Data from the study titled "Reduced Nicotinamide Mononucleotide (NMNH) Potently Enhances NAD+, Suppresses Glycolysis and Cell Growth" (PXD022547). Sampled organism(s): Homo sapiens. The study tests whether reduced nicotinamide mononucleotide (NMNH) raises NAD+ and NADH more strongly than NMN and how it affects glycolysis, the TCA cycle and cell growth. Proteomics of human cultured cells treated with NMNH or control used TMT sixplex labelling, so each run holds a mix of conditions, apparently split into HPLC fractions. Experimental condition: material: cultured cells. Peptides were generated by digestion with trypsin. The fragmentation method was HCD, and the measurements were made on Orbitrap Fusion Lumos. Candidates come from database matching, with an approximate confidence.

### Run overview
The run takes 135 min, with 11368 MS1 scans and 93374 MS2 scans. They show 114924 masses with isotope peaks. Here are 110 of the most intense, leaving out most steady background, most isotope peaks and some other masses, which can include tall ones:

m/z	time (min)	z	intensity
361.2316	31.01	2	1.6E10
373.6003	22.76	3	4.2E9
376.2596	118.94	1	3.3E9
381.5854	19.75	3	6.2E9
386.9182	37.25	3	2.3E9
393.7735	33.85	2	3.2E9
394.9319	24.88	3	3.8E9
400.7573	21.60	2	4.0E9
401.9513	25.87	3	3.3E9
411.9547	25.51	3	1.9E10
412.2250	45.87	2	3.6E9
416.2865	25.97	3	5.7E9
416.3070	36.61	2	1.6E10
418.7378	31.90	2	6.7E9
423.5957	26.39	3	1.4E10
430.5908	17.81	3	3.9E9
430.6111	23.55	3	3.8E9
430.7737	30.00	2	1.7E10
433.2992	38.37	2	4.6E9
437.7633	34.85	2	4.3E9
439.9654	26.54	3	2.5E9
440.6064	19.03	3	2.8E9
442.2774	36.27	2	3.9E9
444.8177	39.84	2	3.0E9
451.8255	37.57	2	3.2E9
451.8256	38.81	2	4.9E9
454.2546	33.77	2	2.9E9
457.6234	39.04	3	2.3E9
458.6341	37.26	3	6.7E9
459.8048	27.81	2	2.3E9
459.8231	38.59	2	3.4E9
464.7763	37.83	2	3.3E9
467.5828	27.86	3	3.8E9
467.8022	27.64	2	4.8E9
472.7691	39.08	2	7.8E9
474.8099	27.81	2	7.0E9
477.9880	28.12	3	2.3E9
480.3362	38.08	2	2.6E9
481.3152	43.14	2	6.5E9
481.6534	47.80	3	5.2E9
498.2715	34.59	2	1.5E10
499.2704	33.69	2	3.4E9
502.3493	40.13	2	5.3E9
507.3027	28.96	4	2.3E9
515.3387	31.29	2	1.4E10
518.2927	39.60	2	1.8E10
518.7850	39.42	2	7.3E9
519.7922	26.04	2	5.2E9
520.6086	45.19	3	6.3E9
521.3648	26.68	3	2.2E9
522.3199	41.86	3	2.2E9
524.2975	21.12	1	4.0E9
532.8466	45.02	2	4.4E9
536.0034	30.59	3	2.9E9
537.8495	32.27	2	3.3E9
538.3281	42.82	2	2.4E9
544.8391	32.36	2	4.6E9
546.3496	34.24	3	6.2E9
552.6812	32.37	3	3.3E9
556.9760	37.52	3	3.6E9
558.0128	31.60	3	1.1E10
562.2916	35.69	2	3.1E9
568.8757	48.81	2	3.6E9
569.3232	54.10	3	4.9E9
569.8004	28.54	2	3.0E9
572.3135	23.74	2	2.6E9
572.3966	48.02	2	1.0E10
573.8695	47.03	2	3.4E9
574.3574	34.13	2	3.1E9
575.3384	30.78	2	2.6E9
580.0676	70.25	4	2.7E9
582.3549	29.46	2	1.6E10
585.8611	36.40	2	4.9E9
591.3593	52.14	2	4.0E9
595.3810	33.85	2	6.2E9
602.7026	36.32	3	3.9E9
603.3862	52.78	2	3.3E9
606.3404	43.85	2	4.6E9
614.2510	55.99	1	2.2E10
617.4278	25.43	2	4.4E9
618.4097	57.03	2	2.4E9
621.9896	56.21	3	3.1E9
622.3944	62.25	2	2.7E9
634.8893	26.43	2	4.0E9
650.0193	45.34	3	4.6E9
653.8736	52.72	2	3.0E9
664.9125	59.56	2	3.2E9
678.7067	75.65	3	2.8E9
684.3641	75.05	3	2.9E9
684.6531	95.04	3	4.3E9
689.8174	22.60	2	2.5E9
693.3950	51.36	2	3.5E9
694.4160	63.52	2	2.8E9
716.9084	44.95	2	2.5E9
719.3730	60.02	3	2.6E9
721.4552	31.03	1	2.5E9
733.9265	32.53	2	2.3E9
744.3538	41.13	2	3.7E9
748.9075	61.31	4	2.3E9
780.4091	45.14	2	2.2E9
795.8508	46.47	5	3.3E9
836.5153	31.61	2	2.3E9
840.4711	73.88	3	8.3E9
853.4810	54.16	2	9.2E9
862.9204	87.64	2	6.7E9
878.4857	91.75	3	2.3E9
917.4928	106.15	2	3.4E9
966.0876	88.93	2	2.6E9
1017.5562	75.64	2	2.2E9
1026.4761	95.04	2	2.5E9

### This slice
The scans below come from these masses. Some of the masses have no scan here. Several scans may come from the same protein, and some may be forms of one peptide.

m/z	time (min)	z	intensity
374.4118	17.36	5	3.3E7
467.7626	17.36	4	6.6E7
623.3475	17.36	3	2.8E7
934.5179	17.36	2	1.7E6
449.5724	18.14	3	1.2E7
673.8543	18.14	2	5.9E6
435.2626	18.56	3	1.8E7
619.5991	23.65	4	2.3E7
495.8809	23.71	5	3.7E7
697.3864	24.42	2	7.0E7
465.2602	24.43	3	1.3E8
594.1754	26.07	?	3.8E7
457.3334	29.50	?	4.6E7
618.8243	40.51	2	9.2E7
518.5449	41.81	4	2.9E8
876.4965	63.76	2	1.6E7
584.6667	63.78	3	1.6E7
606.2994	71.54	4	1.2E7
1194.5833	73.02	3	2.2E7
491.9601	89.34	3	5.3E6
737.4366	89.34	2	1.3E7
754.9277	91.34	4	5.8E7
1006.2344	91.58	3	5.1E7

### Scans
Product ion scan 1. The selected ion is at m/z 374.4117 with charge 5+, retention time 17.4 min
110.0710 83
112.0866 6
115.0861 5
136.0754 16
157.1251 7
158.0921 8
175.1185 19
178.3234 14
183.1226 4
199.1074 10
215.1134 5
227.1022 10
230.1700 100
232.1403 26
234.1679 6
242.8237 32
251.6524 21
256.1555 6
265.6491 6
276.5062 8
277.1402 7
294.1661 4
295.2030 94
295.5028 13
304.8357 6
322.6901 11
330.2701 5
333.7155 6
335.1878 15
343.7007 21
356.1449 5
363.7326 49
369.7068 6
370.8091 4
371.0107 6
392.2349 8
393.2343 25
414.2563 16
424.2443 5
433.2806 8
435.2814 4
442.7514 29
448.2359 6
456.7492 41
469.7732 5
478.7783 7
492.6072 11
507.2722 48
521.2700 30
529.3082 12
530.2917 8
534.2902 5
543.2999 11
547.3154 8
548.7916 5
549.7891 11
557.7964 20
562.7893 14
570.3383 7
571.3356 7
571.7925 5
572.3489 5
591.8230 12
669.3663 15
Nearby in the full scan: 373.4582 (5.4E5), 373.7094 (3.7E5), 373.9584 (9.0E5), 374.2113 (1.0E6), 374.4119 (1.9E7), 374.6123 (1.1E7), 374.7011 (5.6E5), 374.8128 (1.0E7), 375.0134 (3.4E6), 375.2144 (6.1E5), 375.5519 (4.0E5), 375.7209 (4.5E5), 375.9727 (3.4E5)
Ions assigned: 175.1185 -> y1; 232.1403 -> y2; 295.2030 -> y3^2; 363.7326 -> y4^2; 242.8237 -> y4^3; 414.2563 -> y5^2; 276.5062 -> y5^3; 478.7783 -> y6^2; 543.2999 -> y7^2; 591.8230 -> y8^2; 492.6072 -> y10^3; 393.2343 -> b1; 530.2917 -> b2; 265.6491 -> b2^2; 343.7007 -> b3^2; 456.7492 -> b5^2; 304.8357 -> b5^3; 521.2700 -> b6^2; 571.7925 -> b7^2; 158.0921 -> y1-NH3; 215.1134 -> y2-NH3; 469.7732 -> y6-H2O^2; 534.2902 -> y7-H2O^2; 669.3663 -> b3-NH3; 335.1878 -> b3-NH3^2; 448.2359 -> b5-NH3^2; 562.7893 -> b7-H2O^2; 370.8091 -> precursor-H2O^5; 371.0107 -> precursor-NH3^5; 199.1074 -> int. PE-CO; 227.1022 -> int. PE; 294.1661 -> int. HR; 356.1449 -> int. PEE; 110.0710 -> imm(H); 112.0866 -> imm(R-NH3); 136.0754 -> imm(Y); 230.1700 -> tag ion
Possible peptides: {"(tmt)-YHRPEETHK(tmt)GR": "99%"}

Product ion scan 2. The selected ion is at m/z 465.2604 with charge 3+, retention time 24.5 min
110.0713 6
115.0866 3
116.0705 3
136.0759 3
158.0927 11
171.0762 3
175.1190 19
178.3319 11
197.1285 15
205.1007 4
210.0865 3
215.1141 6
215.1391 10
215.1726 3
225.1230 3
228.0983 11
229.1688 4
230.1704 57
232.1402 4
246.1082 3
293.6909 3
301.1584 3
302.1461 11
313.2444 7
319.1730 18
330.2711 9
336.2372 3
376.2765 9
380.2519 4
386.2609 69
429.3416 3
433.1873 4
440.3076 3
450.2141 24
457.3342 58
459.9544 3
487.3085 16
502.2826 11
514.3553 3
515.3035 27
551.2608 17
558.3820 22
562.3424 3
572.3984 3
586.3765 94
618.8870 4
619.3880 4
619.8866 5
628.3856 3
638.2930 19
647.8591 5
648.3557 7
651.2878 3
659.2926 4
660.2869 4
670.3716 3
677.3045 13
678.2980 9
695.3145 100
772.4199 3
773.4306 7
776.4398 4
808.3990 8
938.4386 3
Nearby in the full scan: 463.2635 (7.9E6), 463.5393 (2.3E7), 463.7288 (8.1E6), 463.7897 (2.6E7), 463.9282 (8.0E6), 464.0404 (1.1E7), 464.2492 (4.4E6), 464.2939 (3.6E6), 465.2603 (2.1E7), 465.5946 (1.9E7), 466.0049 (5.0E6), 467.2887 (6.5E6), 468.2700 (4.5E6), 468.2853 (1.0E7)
Ions assigned: 175.1190 -> y1; 232.1402 -> y2; 319.1730 -> y3; 450.2141 -> y4; 551.2608 -> y5; 638.2930 -> y6; 695.3145 -> y7; 808.3990 -> y8; 647.8591 -> y10^2; 457.3342 -> b2; 229.1688 -> b2^2; 586.3765 -> b3; 293.6909 -> b3^2; 158.0927 -> y1-NH3; 215.1141 -> y2-NH3; 301.1584 -> y3-H2O; 302.1461 -> y3-NH3; 433.1873 -> y4-NH3; 677.3045 -> y7-H2O; 440.3076 -> b2-NH3; 429.3416 -> a2; 558.3820 -> a3; 228.0983 -> int. GST-H2O; 246.1082 -> int. GST; 487.3085 -> int. K(tmt)E; 230.1704 -> tag ion; 648.3557 -> y10^2 13C
Possible peptides: {"VK(tmt)EIGSTMSGR": "99%"}

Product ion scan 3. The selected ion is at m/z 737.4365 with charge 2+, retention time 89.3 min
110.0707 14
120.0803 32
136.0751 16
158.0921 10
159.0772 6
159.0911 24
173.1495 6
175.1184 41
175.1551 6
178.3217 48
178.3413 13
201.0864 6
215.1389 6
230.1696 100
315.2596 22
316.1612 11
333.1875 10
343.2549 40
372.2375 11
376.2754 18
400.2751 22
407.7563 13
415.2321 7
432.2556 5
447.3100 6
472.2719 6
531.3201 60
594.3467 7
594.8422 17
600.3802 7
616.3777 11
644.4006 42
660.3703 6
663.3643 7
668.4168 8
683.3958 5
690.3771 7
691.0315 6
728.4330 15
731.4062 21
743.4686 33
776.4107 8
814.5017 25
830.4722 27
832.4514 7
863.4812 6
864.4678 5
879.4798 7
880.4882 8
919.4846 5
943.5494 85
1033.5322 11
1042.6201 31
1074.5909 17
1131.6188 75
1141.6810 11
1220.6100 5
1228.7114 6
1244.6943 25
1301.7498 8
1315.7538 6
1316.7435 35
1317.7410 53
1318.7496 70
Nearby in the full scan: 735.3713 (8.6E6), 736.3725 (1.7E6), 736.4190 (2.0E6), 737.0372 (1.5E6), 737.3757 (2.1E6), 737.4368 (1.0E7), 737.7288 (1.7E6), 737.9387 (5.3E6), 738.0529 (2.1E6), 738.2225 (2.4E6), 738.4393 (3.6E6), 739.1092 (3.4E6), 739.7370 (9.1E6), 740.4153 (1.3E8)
Ions assigned: 175.1184 -> y1; 333.1875 -> y3; 432.2556 -> y4; 660.3703 -> y6; 731.4062 -> y7; 830.4722 -> y8; 1074.5909 -> y10; 1131.6188 -> y11; 343.2549 -> b1; 400.2751 -> b2; 531.3201 -> b3; 644.4006 -> b4; 743.4686 -> b5; 814.5017 -> b6; 943.5494 -> b7; 1042.6201 -> b8; 1141.6810 -> b9; 1228.7114 -> b10; 158.0921 -> y1-NH3; 316.1612 -> y3-NH3; 415.2321 -> y4-NH3; 315.2596 -> a1; 728.4330 -> precursor-H2O^2; 159.0772 -> int. SA; 201.0864 -> int. AE; 230.1696 -> tag ion
Possible peptides: {"(tmt)-LGMIVAEVVSAR": "99%"}

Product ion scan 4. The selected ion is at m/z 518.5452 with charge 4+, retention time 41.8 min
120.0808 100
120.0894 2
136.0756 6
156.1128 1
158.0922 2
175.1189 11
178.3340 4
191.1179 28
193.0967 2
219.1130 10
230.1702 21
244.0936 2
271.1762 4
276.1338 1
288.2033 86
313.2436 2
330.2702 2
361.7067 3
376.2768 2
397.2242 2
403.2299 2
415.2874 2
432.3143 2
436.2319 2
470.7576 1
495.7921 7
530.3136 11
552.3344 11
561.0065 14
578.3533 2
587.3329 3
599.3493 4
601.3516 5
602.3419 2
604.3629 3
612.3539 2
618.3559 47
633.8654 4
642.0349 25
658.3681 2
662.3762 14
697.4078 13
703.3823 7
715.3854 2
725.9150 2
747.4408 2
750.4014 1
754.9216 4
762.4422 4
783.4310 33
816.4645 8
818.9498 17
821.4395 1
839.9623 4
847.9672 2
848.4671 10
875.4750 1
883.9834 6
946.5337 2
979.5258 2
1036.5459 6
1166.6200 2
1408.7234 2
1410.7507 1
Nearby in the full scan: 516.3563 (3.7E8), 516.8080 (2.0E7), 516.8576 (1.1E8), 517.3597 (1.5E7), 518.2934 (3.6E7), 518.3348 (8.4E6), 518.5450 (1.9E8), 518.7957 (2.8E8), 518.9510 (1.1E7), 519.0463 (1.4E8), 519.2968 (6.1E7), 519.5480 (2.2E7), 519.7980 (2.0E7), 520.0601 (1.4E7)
Ions assigned: nothing assigned
Possible peptides: no confident match

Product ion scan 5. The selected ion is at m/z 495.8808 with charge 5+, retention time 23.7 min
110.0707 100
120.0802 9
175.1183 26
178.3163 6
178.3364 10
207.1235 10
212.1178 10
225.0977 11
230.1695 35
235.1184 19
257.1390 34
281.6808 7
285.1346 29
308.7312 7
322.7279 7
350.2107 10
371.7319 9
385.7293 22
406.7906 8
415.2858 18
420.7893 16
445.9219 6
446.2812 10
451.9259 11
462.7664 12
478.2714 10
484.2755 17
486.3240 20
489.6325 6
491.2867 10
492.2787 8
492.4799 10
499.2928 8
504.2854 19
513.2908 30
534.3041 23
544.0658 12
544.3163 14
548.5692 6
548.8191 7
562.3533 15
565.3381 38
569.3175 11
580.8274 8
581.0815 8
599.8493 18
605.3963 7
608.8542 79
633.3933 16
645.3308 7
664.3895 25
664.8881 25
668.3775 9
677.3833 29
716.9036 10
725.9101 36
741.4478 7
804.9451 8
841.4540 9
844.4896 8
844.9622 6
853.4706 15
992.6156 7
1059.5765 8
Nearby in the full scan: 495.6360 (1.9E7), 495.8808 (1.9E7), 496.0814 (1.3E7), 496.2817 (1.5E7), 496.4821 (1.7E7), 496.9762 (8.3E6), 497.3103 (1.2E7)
Ions assigned: 175.1183 -> y1; 534.3041 -> y4; 446.2812 -> y5^2; 992.6156 -> y6; 565.3381 -> y7^2; 608.8542 -> y8^2; 677.3833 -> y9^2; 451.9259 -> y9^3; 725.9101 -> y10^2; 484.2755 -> y10^3; 804.9451 -> y12^2; 853.4706 -> y13^2; 569.3175 -> y13^3; 285.1346 -> b2; 350.2107 -> b4^2; 385.7293 -> b5^2; 462.7664 -> b7^2; 513.2908 -> b8^2; 599.8493 -> y8-H2O^2; 668.3775 -> y9-H2O^2; 716.9036 -> y10-H2O^2; 844.9622 -> y13-NH3^2; 504.2854 -> b8-H2O^2; 257.1390 -> a2; 492.2787 -> precursor-H2O^5; 492.4799 -> precursor-NH3^5; 207.1235 -> int. PH-CO; 225.0977 -> int. HS; 235.1184 -> int. PH; 415.2858 -> int. GK(tmt); 486.3240 -> int. GK(tmt)A; 562.3533 -> int. FGK(tmt); 633.3933 -> int. FGK(tmt)A; 110.0707 -> imm(H); 120.0802 -> imm(F); 230.1695 -> tag ion
Possible peptides: {"HFGK(tmt)APGTPHSHTK(tmt)PYVR": "99%"}

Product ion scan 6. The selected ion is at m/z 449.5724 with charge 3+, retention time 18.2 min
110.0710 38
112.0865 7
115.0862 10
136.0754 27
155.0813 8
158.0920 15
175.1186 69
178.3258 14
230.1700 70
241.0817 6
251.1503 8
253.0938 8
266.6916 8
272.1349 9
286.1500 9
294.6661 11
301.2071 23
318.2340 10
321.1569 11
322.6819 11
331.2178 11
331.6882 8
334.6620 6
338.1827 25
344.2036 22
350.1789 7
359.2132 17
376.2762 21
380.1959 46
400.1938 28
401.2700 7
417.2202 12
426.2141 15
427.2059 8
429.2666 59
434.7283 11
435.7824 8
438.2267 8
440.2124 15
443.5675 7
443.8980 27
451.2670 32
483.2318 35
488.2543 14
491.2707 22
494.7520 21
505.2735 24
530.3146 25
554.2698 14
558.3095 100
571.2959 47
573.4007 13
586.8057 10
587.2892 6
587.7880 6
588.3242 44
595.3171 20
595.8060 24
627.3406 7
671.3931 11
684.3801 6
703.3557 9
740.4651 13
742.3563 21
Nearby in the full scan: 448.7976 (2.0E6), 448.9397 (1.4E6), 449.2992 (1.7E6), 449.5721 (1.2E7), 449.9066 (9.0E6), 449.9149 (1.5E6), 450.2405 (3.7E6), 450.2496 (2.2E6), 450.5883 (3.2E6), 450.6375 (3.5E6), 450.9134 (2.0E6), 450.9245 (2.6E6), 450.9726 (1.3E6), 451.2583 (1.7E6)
Ions assigned: 175.1186 -> y1; 338.1827 -> y2; 451.2670 -> y3; 588.3242 -> y4; 294.6661 -> y4^2; 703.3557 -> y5; 494.7520 -> y7^2; 359.2132 -> b1; 488.2543 -> b2; 322.6819 -> b3^2; 380.1959 -> b4^2; 505.2735 -> b6^2; 586.8057 -> b7^2; 158.0920 -> y1-NH3; 321.1569 -> y2-NH3; 571.2959 -> y4-NH3; 286.1500 -> y4-NH3^2; 742.3563 -> b4-NH3; 440.2124 -> b5-NH3^2; 331.2178 -> a1; 443.5675 -> precursor-H2O^3; 443.8980 -> precursor-NH3^3; 251.1503 -> int. HL; 253.0938 -> int. DH; 272.1349 -> int. RD; 110.0710 -> imm(H); 112.0865 -> imm(R-NH3); 136.0754 -> imm(Y); 230.1700 -> tag ion
Possible peptides: {"(tmt)-EERDHLYR": "99%"}

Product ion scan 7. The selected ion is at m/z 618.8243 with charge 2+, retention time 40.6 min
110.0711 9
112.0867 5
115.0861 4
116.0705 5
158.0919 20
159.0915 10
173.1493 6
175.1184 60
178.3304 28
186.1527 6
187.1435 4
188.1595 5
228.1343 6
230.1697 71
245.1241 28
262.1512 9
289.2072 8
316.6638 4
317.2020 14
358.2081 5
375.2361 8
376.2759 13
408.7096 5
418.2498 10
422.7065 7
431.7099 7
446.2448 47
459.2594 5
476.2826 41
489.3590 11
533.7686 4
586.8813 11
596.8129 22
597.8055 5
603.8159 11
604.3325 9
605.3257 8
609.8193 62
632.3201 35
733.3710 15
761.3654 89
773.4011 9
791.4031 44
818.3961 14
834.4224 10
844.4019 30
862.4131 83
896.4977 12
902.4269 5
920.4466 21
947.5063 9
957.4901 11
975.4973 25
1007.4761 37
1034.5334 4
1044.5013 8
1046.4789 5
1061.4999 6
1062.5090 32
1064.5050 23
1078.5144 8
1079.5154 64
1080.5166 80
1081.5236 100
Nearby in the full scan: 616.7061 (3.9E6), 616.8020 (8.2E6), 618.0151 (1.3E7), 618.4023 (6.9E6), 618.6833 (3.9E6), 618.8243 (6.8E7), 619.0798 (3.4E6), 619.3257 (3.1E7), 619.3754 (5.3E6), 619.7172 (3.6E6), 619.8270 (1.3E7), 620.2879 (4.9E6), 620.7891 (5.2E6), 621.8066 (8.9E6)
Ions assigned: 175.1184 -> y1; 262.1512 -> y2; 375.2361 -> y3; 476.2826 -> y4; 605.3257 -> y5; 791.4031 -> y6; 920.4466 -> y7; 317.2020 -> b1; 446.2448 -> b2; 632.3201 -> b3; 761.3654 -> b4; 862.4131 -> b5; 975.4973 -> b6; 158.0919 -> y1-NH3; 245.1241 -> y2-NH3; 358.2081 -> y3-NH3; 459.2594 -> y4-NH3; 844.4019 -> b5-H2O; 957.4901 -> b6-H2O; 289.2072 -> a1; 418.2498 -> a2; 604.3325 -> a3; 733.3710 -> a4; 834.4224 -> a5; 947.5063 -> a6; 609.8193 -> precursor-H2O^2; 112.0867 -> imm(R-NH3); 159.0915 -> imm(W); 230.1697 -> tag ion
Possible peptides: {"(tmt)-SEWETLSR": "99%"}

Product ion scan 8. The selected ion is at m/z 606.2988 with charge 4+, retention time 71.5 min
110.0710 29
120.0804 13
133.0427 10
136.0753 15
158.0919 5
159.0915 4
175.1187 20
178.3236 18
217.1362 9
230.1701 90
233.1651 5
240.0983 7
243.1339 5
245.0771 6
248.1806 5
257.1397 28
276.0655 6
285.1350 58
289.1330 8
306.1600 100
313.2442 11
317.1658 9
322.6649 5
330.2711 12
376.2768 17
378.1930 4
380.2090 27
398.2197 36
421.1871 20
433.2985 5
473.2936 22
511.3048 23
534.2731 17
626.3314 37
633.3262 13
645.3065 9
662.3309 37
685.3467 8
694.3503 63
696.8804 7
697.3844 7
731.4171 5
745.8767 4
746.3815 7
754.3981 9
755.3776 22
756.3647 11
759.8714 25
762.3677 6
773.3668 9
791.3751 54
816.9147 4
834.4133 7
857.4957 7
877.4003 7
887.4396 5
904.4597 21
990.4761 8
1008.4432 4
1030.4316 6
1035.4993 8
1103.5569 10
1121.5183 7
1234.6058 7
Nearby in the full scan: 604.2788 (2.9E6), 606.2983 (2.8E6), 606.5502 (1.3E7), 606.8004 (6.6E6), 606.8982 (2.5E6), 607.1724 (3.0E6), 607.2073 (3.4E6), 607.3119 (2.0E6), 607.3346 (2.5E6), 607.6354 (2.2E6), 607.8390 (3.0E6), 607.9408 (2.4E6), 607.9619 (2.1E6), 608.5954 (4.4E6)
Ions assigned: 175.1187 -> y1; 306.1600 -> y2; 421.1871 -> y3; 534.2731 -> y4; 662.3309 -> y5; 791.3751 -> y6; 904.4597 -> y7; 1035.4993 -> y8; 696.8804 -> y9^2; 754.3981 -> y10^2; 834.4133 -> y11^2; 285.1350 -> b2; 398.2197 -> b3; 511.3048 -> b4; 626.3314 -> b5; 755.3776 -> b6; 378.1930 -> b6^2; 1030.4316 -> b8; 694.3503 -> b9^2; 759.8714 -> b10^2; 158.0919 -> y1-NH3; 289.1330 -> y2-NH3; 645.3065 -> y5-NH3; 322.6649 -> y5-H2O^2; 773.3668 -> y6-H2O; 887.4396 -> y7-NH3; 745.8767 -> y10-NH3^2; 380.2090 -> b3-H2O; 685.3467 -> b9-H2O^2; 257.1397 -> a2; 243.1339 -> int. LE; 245.0771 -> int. DE; 276.0655 -> int. C(cam)D; 473.2936 -> int. DK(tmt); 633.3262 -> int. C(cam)DK(tmt); 762.3677 -> int. EC(cam)DK(tmt); 110.0710 -> imm(H); 120.0804 -> imm(F); 133.0427 -> imm(C(cam)); 230.1701 -> tag ion; 697.3844 -> y9^2 13C; 746.3815 -> y10-NH3^2 13C
Possible peptides: {"HFILDEC(cam)DK(tmt)MLEQLDMR": "99%"}

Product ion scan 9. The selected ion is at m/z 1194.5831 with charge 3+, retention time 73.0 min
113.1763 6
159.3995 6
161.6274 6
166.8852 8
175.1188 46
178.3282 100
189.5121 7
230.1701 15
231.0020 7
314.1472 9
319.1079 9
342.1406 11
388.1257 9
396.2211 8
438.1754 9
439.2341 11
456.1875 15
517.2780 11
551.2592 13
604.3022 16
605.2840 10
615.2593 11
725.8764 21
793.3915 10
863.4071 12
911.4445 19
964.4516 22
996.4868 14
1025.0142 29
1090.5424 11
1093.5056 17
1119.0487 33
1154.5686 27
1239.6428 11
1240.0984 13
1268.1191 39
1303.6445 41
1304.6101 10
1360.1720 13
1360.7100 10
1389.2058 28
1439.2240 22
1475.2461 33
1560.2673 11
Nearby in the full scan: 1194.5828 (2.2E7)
Ions assigned: nothing assigned
Possible peptides: no confident match

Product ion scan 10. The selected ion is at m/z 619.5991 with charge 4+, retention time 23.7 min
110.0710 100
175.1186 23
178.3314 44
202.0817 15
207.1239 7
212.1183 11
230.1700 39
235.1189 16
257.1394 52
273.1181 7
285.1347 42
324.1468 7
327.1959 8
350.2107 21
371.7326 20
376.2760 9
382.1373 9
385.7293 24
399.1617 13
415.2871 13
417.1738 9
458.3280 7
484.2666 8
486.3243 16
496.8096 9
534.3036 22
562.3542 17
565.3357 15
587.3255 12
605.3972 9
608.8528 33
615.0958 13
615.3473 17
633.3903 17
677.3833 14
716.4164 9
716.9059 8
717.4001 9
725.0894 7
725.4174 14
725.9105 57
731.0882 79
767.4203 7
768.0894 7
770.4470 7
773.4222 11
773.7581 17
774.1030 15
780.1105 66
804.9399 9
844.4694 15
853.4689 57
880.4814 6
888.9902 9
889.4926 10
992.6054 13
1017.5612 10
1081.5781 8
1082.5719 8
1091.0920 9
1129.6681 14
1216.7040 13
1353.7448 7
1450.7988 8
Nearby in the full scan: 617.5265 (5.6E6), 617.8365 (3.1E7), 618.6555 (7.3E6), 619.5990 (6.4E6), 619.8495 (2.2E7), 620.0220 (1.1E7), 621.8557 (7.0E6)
The same neutral mass as scan 5, in a different charge state and at about the same time. Shared peaks include that scan's y4, y6, y7^2, y8^2, y9^2, y10^2, y12^2 and y13^2.
Ions assigned: 175.1186 -> y1; 534.3036 -> y4; 992.6054 -> y6; 496.8096 -> y6^2; 1129.6681 -> y7; 565.3357 -> y7^2; 1216.7040 -> y8; 608.8528 -> y8^2; 1353.7448 -> y9; 677.3833 -> y9^2; 1450.7988 -> y10; 725.9105 -> y10^2; 804.9399 -> y12^2; 853.4689 -> y13^2; 888.9902 -> y14^2; 731.0882 -> y16^3; 780.1105 -> y17^3; 285.1347 -> b2; 350.2107 -> b4^2; 770.4470 -> b5; 385.7293 -> b5^2; 716.9059 -> y10-H2O^2; 717.4001 -> y10-NH3^2; 767.4203 -> y11-H2O^2; 844.4694 -> y13-H2O^2; 880.4814 -> y14-NH3^2; 324.1468 -> b3-H2O; 257.1394 -> a2; 615.0958 -> precursor-H2O^4; 615.3473 -> precursor-NH3^4; 207.1239 -> int. PH-CO; 235.1189 -> int. PH; 415.2871 -> int. GK(tmt); 486.3243 -> int. GK(tmt)A; 562.3542 -> int. FGK(tmt); 633.3903 -> int. FGK(tmt)A; 110.0710 -> imm(H); 230.1700 -> tag ion; 889.4926 -> y14^2 13C
Possible peptides: {"HFGK(tmt)APGTPHSHTK(tmt)PYVR": "99%"}

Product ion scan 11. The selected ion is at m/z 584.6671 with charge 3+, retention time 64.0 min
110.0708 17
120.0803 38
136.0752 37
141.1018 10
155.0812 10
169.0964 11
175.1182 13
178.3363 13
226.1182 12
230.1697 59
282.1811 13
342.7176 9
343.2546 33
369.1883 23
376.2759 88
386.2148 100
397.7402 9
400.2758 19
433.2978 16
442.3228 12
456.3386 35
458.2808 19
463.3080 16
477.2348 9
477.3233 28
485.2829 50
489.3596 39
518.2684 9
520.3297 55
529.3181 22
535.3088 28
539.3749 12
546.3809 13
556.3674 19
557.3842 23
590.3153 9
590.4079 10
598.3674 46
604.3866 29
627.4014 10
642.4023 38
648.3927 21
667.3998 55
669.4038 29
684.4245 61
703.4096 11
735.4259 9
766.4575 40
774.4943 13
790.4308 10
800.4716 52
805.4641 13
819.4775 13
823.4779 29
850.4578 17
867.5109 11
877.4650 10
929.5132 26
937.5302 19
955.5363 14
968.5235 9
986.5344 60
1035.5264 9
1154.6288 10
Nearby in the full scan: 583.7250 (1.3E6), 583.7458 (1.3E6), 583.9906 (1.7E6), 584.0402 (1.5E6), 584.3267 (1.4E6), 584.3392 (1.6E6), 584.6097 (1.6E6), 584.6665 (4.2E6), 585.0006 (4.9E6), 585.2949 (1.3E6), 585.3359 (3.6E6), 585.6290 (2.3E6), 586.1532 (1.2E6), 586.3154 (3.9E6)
Ions assigned: 175.1182 -> y1; 386.2148 -> y4; 485.2829 -> y5; 598.3674 -> y6; 669.4038 -> y7; 766.4575 -> y8; 823.4779 -> y9; 343.2546 -> b1; 456.3386 -> b2; 557.3842 -> b3; 800.4716 -> b5; 929.5132 -> b6; 986.5344 -> b7; 1154.6288 -> b9; 369.1883 -> y4-NH3; 539.3749 -> b3-H2O; 968.5235 -> b7-H2O; 226.1182 -> int. GPA; 282.1811 -> int. PAL; 230.1697 -> tag ion
Possible peptides: {"(tmt)-LLTQDEGPALVPGGR": "99%"}
Likely interfering peptide: (tmt)-YAALSDQGLDIK(tmt) (3+, m/z 584.67): 376.2759 -> y1; 489.3596 -> y2; 535.3088 -> b3; 604.3866 -> y3; 648.3927 -> b4; 735.4259 -> b5; 774.4943 -> y5; 1035.5264 -> b8

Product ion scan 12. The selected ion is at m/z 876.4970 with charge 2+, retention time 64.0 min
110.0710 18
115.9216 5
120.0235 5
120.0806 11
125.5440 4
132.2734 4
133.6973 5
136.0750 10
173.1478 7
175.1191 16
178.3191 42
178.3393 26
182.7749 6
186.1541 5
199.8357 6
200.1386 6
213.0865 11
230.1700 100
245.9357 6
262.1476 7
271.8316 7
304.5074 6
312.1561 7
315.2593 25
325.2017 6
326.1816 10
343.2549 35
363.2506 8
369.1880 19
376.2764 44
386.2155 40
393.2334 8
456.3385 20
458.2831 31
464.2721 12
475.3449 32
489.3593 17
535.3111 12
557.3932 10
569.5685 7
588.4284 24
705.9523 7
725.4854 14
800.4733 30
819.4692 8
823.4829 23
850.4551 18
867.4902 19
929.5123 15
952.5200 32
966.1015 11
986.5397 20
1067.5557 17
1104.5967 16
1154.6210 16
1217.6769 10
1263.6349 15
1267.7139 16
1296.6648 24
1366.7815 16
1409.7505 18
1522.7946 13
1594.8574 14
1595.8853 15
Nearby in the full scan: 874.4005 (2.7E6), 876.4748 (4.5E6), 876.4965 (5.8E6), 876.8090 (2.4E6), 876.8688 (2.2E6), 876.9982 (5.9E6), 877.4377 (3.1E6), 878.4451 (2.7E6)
The same neutral mass as scan 11, in a different charge state and at about the same time. Recurring here: scan 11's b3, b5, b6, b7, b9, y1, y4 and y9.
Ions assigned: 175.1191 -> y1; 386.2155 -> y4; 823.4829 -> y9; 952.5200 -> y10; 1067.5557 -> y11; 1296.6648 -> y13; 1409.7505 -> y14; 343.2549 -> b1; 456.3385 -> b2; 557.3932 -> b3; 800.4733 -> b5; 929.5123 -> b6; 986.5397 -> b7; 1154.6210 -> b9; 1267.7139 -> b10; 1366.7815 -> b11; 369.1880 -> y4-NH3; 315.2593 -> a1; 867.4902 -> precursor-H2O^2; 230.1700 -> tag ion
Possible peptides: {"(tmt)-LLTQDEGPALVPGGR": "99%"}

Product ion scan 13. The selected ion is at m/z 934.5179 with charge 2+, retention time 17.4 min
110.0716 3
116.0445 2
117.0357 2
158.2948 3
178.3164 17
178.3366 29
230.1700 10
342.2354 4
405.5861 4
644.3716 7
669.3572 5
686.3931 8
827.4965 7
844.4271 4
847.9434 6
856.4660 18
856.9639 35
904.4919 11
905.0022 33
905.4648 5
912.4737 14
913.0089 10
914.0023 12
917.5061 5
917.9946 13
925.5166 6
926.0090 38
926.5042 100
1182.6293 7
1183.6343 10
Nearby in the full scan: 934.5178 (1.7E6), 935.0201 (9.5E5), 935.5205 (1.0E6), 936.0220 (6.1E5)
Ions assigned: 827.4965 -> y5; 1182.6293 -> y8; 686.3931 -> b3; 912.4737 -> b5; 669.3572 -> b3-NH3; 925.5166 -> precursor-H2O^2; 926.0090 -> precursor-NH3^2; 110.0716 -> imm(H); 230.1700 -> tag ion; 1183.6343 -> y8 13C
Possible peptides: {"(tmt)-YHRPEETHK(tmt)GR": "90%"}

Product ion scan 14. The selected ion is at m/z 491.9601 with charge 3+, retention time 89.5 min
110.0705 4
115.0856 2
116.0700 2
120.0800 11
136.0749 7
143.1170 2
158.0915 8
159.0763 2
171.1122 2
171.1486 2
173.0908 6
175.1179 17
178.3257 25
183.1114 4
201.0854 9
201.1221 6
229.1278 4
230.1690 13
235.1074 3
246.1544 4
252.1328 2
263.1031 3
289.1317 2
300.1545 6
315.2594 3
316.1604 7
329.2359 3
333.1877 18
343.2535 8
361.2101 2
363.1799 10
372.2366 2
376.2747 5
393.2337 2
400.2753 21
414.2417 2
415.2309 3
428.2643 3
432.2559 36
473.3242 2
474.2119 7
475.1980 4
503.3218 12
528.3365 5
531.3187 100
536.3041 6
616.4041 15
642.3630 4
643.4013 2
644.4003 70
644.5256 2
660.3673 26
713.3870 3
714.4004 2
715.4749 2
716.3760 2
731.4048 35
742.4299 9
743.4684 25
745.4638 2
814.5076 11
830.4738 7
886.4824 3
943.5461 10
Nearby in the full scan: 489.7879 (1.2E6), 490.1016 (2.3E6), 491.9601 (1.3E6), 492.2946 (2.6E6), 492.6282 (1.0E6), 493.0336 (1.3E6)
The same neutral mass as scan 3, in a different charge state and at about the same time. Recurring here: that scan's b6, b7, y1, y3, y4, y6, y7 and y8.
Ions assigned: 175.1179 -> y1; 246.1544 -> y2; 333.1877 -> y3; 432.2559 -> y4; 660.3673 -> y6; 731.4048 -> y7; 830.4738 -> y8; 343.2535 -> b1; 400.2753 -> b2; 531.3187 -> b3; 644.4003 -> b4; 743.4684 -> b5; 814.5076 -> b6; 943.5461 -> b7; 158.0915 -> y1-NH3; 229.1278 -> y2-NH3; 316.1604 -> y3-NH3; 414.2417 -> y4-H2O; 415.2309 -> y4-NH3; 642.3630 -> y6-H2O; 713.3870 -> y7-H2O; 315.2594 -> a1; 503.3218 -> a3; 616.4041 -> a4; 715.4749 -> a5; 143.1170 -> int. VA-CO; 159.0763 -> int. SA; 171.1122 -> int. VA; 173.0908 -> int. AE-CO; 201.0854 -> int. AE; 300.1545 -> int. VAE; 230.1690 -> tag ion
Possible peptides: {"(tmt)-LGMIVAEVVSAR": "99%"}

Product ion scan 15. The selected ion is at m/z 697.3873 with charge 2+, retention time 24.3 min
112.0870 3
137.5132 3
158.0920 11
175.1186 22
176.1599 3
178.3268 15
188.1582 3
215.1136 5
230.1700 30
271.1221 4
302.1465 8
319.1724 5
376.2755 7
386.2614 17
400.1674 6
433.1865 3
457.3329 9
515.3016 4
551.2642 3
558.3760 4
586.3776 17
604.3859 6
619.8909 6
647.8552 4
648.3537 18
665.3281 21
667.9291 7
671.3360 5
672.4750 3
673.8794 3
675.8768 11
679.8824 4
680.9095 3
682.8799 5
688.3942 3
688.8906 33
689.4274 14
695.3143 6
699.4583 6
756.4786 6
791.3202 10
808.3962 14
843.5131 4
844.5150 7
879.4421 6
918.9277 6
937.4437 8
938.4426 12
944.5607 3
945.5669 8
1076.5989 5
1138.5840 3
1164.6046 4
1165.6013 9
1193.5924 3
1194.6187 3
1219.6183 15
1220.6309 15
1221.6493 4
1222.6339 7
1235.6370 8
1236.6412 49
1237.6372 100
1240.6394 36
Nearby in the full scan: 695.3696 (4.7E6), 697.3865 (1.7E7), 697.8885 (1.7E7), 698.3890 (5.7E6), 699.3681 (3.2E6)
The same neutral mass as scan 2, at another charge and at about the same time. The peaks in common include scan 2's b2, b3, y1, y3, y5, y7, y8 and y10^2.
Ions assigned: 175.1186 -> y1; 319.1724 -> y3; 551.2642 -> y5; 695.3143 -> y7; 808.3962 -> y8; 937.4437 -> y9; 647.8552 -> y10^2; 457.3329 -> b2; 586.3776 -> b3; 699.4583 -> b4; 756.4786 -> b5; 843.5131 -> b6; 944.5607 -> b7; 158.0920 -> y1-NH3; 215.1136 -> y2-NH3; 302.1465 -> y3-NH3; 433.1865 -> y4-NH3; 558.3760 -> a3; 112.0870 -> imm(R-NH3); 230.1700 -> tag ion
Possible peptides: {"VK(tmt)EIGSTMSGR": "99%"}

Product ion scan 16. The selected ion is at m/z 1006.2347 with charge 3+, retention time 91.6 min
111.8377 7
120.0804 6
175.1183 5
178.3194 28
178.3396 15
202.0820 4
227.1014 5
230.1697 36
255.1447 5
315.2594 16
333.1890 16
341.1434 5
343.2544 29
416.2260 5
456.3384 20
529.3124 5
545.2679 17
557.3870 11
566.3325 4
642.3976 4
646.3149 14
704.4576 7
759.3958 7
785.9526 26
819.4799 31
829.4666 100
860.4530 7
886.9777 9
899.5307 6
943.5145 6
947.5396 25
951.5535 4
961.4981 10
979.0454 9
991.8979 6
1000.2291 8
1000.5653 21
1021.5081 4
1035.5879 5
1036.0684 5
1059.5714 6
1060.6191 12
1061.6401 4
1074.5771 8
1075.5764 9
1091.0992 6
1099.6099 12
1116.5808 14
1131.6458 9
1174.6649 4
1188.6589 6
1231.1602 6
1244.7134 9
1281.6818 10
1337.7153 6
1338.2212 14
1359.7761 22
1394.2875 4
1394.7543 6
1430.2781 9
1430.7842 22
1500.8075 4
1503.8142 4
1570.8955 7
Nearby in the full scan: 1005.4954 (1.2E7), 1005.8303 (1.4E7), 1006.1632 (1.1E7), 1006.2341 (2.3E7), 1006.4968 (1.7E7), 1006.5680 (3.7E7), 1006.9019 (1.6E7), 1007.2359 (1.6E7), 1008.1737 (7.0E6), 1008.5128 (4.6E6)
Ions assigned: 175.1183 -> y1; 416.2260 -> y4; 529.3124 -> y5; 642.3976 -> y6; 899.5307 -> y9; 1059.5714 -> y10; 1116.5808 -> y11; 1570.8955 -> y13; 785.9526 -> y13^2; 829.4666 -> y14^2; 886.9777 -> y15^2; 943.5145 -> y16^2; 979.0454 -> y17^2; 1035.5879 -> y18^2; 1099.6099 -> y19^2; 1337.7153 -> y23^2; 343.2544 -> b1; 456.3384 -> b2; 557.3870 -> b3; 704.4576 -> b4; 819.4799 -> b5; 947.5396 -> b6; 1060.6191 -> b7; 1131.6458 -> b8; 1359.7761 -> b10; 1244.7134 -> b19^2; 255.1447 -> y2-NH3; 1091.0992 -> y19-NH3^2; 315.2594 -> a1; 1000.2291 -> precursor-H2O^3; 1000.5653 -> precursor-NH3^3; 120.0804 -> imm(F); 230.1697 -> tag ion; 1338.2212 -> y23^2 13C
Possible peptides: {"(tmt)-ILTFDQLALDSPK(tmt)GC(cam)GTVLLSGPR": "99%"}

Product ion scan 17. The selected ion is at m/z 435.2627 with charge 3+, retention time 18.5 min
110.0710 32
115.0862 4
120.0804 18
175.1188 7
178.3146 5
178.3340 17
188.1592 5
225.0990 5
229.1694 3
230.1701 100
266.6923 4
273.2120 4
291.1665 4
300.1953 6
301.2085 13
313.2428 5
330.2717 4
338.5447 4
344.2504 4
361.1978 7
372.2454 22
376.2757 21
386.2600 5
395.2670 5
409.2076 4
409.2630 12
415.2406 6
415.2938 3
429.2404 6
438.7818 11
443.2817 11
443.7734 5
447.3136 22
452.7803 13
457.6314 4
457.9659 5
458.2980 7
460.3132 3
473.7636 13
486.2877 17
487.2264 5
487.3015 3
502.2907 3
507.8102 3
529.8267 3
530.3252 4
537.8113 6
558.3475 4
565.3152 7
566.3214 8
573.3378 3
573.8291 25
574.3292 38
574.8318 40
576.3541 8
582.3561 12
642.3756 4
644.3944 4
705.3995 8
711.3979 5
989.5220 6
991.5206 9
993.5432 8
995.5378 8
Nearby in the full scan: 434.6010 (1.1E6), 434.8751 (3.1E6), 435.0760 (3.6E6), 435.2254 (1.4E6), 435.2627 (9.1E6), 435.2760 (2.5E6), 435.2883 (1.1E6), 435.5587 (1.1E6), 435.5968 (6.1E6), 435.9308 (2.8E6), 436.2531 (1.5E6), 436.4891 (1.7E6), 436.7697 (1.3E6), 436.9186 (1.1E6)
Ions assigned: 376.2757 -> y1; 447.3136 -> y2; 576.3541 -> y3; 705.3995 -> y4; 502.2907 -> y7^2; 301.2085 -> b1; 372.2454 -> b2; 443.2817 -> b3; 300.1953 -> b4^2; 429.2404 -> b6^2; 558.3475 -> y3-H2O; 582.3561 -> b4-NH3; 711.3979 -> b5-NH3; 273.2120 -> a1; 344.2504 -> a2; 230.1701 -> tag ion
Possible peptides: {"(tmt)-AAAREEAK(tmt)": "99%"}

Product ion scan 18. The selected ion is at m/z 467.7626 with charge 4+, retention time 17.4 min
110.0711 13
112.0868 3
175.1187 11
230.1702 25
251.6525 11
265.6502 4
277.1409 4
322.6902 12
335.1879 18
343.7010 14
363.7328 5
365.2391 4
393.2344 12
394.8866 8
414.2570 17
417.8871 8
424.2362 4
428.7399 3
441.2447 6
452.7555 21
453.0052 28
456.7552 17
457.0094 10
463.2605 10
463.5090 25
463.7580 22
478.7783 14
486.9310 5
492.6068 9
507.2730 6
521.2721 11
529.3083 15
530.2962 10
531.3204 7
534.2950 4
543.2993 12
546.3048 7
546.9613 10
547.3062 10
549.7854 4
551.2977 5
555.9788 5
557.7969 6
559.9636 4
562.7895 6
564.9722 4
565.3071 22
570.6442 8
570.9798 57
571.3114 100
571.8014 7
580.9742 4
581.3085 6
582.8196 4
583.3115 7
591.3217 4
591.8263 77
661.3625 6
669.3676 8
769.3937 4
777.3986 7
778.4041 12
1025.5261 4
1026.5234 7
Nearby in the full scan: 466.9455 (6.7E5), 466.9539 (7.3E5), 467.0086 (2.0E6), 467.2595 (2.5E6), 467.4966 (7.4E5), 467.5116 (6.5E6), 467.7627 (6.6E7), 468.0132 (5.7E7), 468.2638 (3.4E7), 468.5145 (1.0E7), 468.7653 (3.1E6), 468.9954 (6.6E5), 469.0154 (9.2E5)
The same neutral mass as scan 1, in a different charge state and at about the same time. Shared peaks include that scan's b6^2, y1, y4^2, y5^2, y6^2, y7^2, y8^2 and y10^3.
Ions assigned: 175.1187 -> y1; 363.7328 -> y4^2; 414.2570 -> y5^2; 478.7783 -> y6^2; 543.2993 -> y7^2; 591.8263 -> y8^2; 394.8866 -> y8^3; 492.6068 -> y10^3; 393.2344 -> b1; 530.2962 -> b2; 265.6502 -> b2^2; 343.7010 -> b3^2; 521.2721 -> b6^2; 546.3048 -> b9^3; 565.3071 -> b10^3; 534.2950 -> y7-H2O^2; 582.8196 -> y8-H2O^2; 583.3115 -> y8-NH3^2; 661.3625 -> y9-NH3^2; 669.3676 -> b3-NH3; 335.1879 -> b3-NH3^2; 562.7895 -> b7-H2O^2; 365.2391 -> a1; 463.2605 -> precursor-H2O^4; 463.5090 -> precursor-NH3^4; 110.0711 -> imm(H); 112.0868 -> imm(R-NH3); 230.1702 -> tag ion; 463.7580 -> precursor-NH3^4 13C
Possible peptides: {"(tmt)-YHRPEETHK(tmt)GR": "99%"}

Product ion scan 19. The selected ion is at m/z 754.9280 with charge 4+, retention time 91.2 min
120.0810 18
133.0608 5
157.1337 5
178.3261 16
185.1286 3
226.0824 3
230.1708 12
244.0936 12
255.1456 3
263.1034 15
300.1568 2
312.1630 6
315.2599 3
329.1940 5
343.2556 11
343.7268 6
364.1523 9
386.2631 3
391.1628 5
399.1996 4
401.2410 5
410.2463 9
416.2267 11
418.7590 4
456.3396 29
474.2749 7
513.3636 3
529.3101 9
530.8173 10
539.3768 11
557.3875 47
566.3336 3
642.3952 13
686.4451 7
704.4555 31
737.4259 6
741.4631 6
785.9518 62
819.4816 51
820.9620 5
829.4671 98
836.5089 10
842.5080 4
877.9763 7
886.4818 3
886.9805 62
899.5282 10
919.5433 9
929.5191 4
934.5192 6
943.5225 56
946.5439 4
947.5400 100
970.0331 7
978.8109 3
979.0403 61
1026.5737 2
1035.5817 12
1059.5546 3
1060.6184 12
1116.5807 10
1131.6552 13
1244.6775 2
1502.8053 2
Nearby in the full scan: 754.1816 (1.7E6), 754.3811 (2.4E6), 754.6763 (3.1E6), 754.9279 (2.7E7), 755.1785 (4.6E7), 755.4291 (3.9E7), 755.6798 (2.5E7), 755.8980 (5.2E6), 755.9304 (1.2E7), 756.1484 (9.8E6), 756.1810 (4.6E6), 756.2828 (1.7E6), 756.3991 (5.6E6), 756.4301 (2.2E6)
The same neutral mass as scan 16, in a different charge state and at about the same time. Recurring here: scan 16's y10, y11, y13^2, y14^2, y15^2, y16^2, y17^2 and y18^2.
Ions assigned: 329.1940 -> y3; 416.2267 -> y4; 529.3101 -> y5; 642.3952 -> y6; 741.4631 -> y7; 842.5080 -> y8; 899.5282 -> y9; 1059.5546 -> y10; 1116.5807 -> y11; 737.4259 -> y12^2; 785.9518 -> y13^2; 829.4671 -> y14^2; 886.9805 -> y15^2; 943.5225 -> y16^2; 979.0403 -> y17^2; 1035.5817 -> y18^2; 343.2556 -> b1; 456.3396 -> b2; 557.3875 -> b3; 704.4555 -> b4; 819.4816 -> b5; 947.5400 -> b6; 1060.6184 -> b7; 1131.6552 -> b8; 255.1456 -> y2-NH3; 312.1630 -> y3-NH3; 399.1996 -> y4-NH3; 820.9620 -> y14-NH3^2; 877.9763 -> y15-H2O^2; 934.5192 -> y16-H2O^2; 970.0331 -> y17-H2O^2; 1026.5737 -> y18-H2O^2; 539.3768 -> b3-H2O; 686.4451 -> b4-H2O; 929.5191 -> b6-H2O; 315.2599 -> a1; 919.5433 -> a6; 157.1337 -> int. LA-CO; 185.1286 -> int. LA; 244.0936 -> int. DQ; 263.1034 -> int. FD; 300.1568 -> int. ALD; 364.1523 -> int. TFD; 391.1628 -> int. FDQ; 120.0810 -> imm(F); 230.1708 -> tag ion
Possible peptides: {"(tmt)-ILTFDQLALDSPK(tmt)GC(cam)GTVLLSGPR": "99%"}

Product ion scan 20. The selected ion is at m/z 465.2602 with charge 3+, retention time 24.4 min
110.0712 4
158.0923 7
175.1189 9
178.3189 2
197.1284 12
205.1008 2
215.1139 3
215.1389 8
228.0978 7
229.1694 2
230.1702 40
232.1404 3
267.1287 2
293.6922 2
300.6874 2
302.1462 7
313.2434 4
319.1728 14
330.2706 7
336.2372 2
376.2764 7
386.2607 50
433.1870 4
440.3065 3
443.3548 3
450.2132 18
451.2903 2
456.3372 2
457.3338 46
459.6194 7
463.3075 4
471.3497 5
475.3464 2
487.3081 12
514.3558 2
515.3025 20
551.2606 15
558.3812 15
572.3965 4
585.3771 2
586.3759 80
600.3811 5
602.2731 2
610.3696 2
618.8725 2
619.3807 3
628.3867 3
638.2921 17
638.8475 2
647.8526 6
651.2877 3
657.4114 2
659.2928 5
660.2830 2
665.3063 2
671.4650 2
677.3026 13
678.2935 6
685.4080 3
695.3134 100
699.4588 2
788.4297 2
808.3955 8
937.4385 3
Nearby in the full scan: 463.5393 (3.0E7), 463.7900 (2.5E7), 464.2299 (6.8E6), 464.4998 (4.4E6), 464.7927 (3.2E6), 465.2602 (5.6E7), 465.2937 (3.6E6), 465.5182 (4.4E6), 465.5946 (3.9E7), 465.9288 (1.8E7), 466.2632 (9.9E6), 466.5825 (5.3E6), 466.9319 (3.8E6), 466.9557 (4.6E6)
Same precursor as scan 2 and at about the same time. The peaks in common include scan 2's y2, y3, y4, y5, y6, y7, y8 and y10^2.
Ions assigned: 175.1189 -> y1; 232.1404 -> y2; 319.1728 -> y3; 450.2132 -> y4; 551.2606 -> y5; 638.2921 -> y6; 695.3134 -> y7; 808.3955 -> y8; 937.4385 -> y9; 647.8526 -> y10^2; 457.3338 -> b2; 229.1694 -> b2^2; 586.3759 -> b3; 293.6922 -> b3^2; 699.4588 -> b4; 158.0923 -> y1-NH3; 215.1139 -> y2-NH3; 302.1462 -> y3-NH3; 433.1870 -> y4-NH3; 267.1287 -> y5-H2O^2; 677.3026 -> y7-H2O; 678.2935 -> y7-NH3; 638.8475 -> y10-H2O^2; 440.3065 -> b2-NH3; 558.3812 -> a3; 671.4650 -> a4; 487.3081 -> int. K(tmt)E; 657.4114 -> int. K(tmt)EIG; 230.1702 -> tag ion
Possible peptides: {"VK(tmt)EIGSTMSGR": "99%"}

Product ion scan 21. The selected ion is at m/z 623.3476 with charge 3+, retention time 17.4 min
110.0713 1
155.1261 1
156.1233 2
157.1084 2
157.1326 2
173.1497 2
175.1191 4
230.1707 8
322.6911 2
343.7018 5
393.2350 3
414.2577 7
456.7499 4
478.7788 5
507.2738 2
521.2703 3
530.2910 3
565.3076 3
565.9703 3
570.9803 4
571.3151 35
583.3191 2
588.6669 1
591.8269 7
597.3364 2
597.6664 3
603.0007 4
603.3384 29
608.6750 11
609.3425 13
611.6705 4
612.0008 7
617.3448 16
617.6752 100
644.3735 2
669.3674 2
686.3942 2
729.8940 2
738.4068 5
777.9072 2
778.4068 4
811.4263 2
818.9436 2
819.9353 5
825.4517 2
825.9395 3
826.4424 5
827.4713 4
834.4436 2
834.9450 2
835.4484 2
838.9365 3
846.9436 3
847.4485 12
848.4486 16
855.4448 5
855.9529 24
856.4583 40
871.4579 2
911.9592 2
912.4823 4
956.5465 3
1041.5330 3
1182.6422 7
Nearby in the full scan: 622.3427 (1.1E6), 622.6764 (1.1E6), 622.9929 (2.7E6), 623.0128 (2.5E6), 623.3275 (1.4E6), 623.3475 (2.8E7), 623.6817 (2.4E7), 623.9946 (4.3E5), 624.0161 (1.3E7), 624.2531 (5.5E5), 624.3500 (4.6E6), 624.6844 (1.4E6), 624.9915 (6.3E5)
Same neutral mass as scan 13, at another charge and at about the same time. Recurring here: scan 13's b3, b5 and y8.
Ions assigned: 175.1191 -> y1; 414.2577 -> y5^2; 956.5465 -> y6; 478.7788 -> y6^2; 1182.6422 -> y8; 591.8269 -> y8^2; 738.4068 -> y10^2; 393.2350 -> b1; 530.2910 -> b2; 686.3942 -> b3; 343.7018 -> b3^2; 912.4823 -> b5; 456.7499 -> b5^2; 1041.5330 -> b6; 521.2703 -> b6^2; 818.9436 -> b9^2; 157.1084 -> y1-H2O; 583.3191 -> y8-NH3^2; 729.8940 -> y10-NH3^2; 669.3674 -> b3-NH3; 617.3448 -> precursor-H2O^3; 617.6752 -> precursor-NH3^3; 110.0713 -> imm(H); 230.1707 -> tag ion
Possible peptides: {"(tmt)-YHRPEETHK(tmt)GR": "99%"}

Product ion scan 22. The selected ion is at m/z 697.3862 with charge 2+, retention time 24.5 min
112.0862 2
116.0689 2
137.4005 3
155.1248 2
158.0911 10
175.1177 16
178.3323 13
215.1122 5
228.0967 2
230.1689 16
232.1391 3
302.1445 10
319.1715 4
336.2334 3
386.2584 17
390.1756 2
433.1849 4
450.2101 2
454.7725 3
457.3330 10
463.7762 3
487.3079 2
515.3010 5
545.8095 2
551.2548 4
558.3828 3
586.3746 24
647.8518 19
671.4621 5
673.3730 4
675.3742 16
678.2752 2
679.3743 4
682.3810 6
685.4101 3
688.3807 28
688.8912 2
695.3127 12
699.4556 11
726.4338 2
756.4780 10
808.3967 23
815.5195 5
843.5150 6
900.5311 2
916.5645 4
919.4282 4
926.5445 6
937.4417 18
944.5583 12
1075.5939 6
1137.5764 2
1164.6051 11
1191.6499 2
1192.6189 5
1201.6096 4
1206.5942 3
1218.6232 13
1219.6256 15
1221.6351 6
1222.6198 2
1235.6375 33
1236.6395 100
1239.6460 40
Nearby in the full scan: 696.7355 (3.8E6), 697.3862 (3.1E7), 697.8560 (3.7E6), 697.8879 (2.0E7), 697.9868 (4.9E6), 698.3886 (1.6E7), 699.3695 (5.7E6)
Same neutral mass as scan 20, at another charge and at about the same time. Shared peaks include that scan's y2, y3, y4, y5, y7, y8, y9 and y10^2.
Ions assigned: 175.1177 -> y1; 232.1391 -> y2; 319.1715 -> y3; 450.2101 -> y4; 551.2548 -> y5; 695.3127 -> y7; 808.3967 -> y8; 937.4417 -> y9; 647.8518 -> y10^2; 457.3330 -> b2; 586.3746 -> b3; 699.4556 -> b4; 756.4780 -> b5; 843.5150 -> b6; 944.5583 -> b7; 1075.5939 -> b8; 158.0911 -> y1-NH3; 215.1122 -> y2-NH3; 302.1445 -> y3-NH3; 433.1849 -> y4-NH3; 678.2752 -> y7-NH3; 919.4282 -> y9-H2O; 926.5445 -> b7-H2O; 463.7762 -> b7-H2O^2; 558.3828 -> a3; 671.4621 -> a4; 815.5195 -> a6; 916.5645 -> a7; 688.3807 -> precursor-H2O^2; 487.3079 -> int. K(tmt)E; 112.0862 -> imm(R-NH3); 230.1689 -> tag ion
Possible peptides: {"VK(tmt)EIGSTMSGR": "99%"}

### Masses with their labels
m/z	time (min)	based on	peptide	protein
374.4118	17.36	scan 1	(tmt)-YHRPEETHK(tmt)GR	CCAR1
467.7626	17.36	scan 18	(tmt)-YHRPEETHK(tmt)GR	CCAR1
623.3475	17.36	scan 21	(tmt)-YHRPEETHK(tmt)GR	CCAR1
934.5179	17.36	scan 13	(tmt)-YHRPEETHK(tmt)GR	CCAR1
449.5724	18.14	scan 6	(tmt)-EERDHLYR	ZNHIT2
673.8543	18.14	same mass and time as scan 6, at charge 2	(tmt)-EERDHLYR	ZNHIT2
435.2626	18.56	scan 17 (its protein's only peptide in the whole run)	(tmt)-AAAREEAK(tmt)	TRMT10C (rests on one peptide)
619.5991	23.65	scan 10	HFGK(tmt)APGTPHSHTK(tmt)PYVR	RPL18
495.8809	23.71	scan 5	HFGK(tmt)APGTPHSHTK(tmt)PYVR	RPL18
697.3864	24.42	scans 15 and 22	VK(tmt)EIGSTMSGR	SAP18
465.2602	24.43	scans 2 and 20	VK(tmt)EIGSTMSGR	SAP18
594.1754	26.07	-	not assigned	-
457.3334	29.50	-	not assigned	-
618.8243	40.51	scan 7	(tmt)-SEWETLSR	CCAR1
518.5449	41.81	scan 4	not assigned	-
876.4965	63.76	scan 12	(tmt)-LLTQDEGPALVPGGR	IBA57
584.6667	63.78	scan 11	(tmt)-LLTQDEGPALVPGGR	IBA57
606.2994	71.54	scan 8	HFILDEC(cam)DK(tmt)MLEQLDMR	DDX39B
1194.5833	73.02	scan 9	not assigned	-
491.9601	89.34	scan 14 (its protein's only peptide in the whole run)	(tmt)-LGMIVAEVVSAR	TELO2 (rests on one peptide)
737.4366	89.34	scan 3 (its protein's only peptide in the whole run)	(tmt)-LGMIVAEVVSAR	TELO2 (rests on one peptide)
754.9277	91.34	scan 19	(tmt)-ILTFDQLALDSPK(tmt)GC(cam)GTVLLSGPR	RPL18
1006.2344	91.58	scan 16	(tmt)-ILTFDQLALDSPK(tmt)GC(cam)GTVLLSGPR	RPL18

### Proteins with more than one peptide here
- Scans 1, 7, 13, 18 and 21: 2 peptides of Cell division cycle and apoptosis regulator protein 1 (CCAR1, Q8IX12). These scans cover residues 550-560 and 584-591 of its 1150 residues.
- Scans 5, 10, 16 and 19: 2 peptides of Large ribosomal subunit protein eL18 (RPL18, Q07020). These scans cover residues 120-143 and 151-168 of its 188 residues.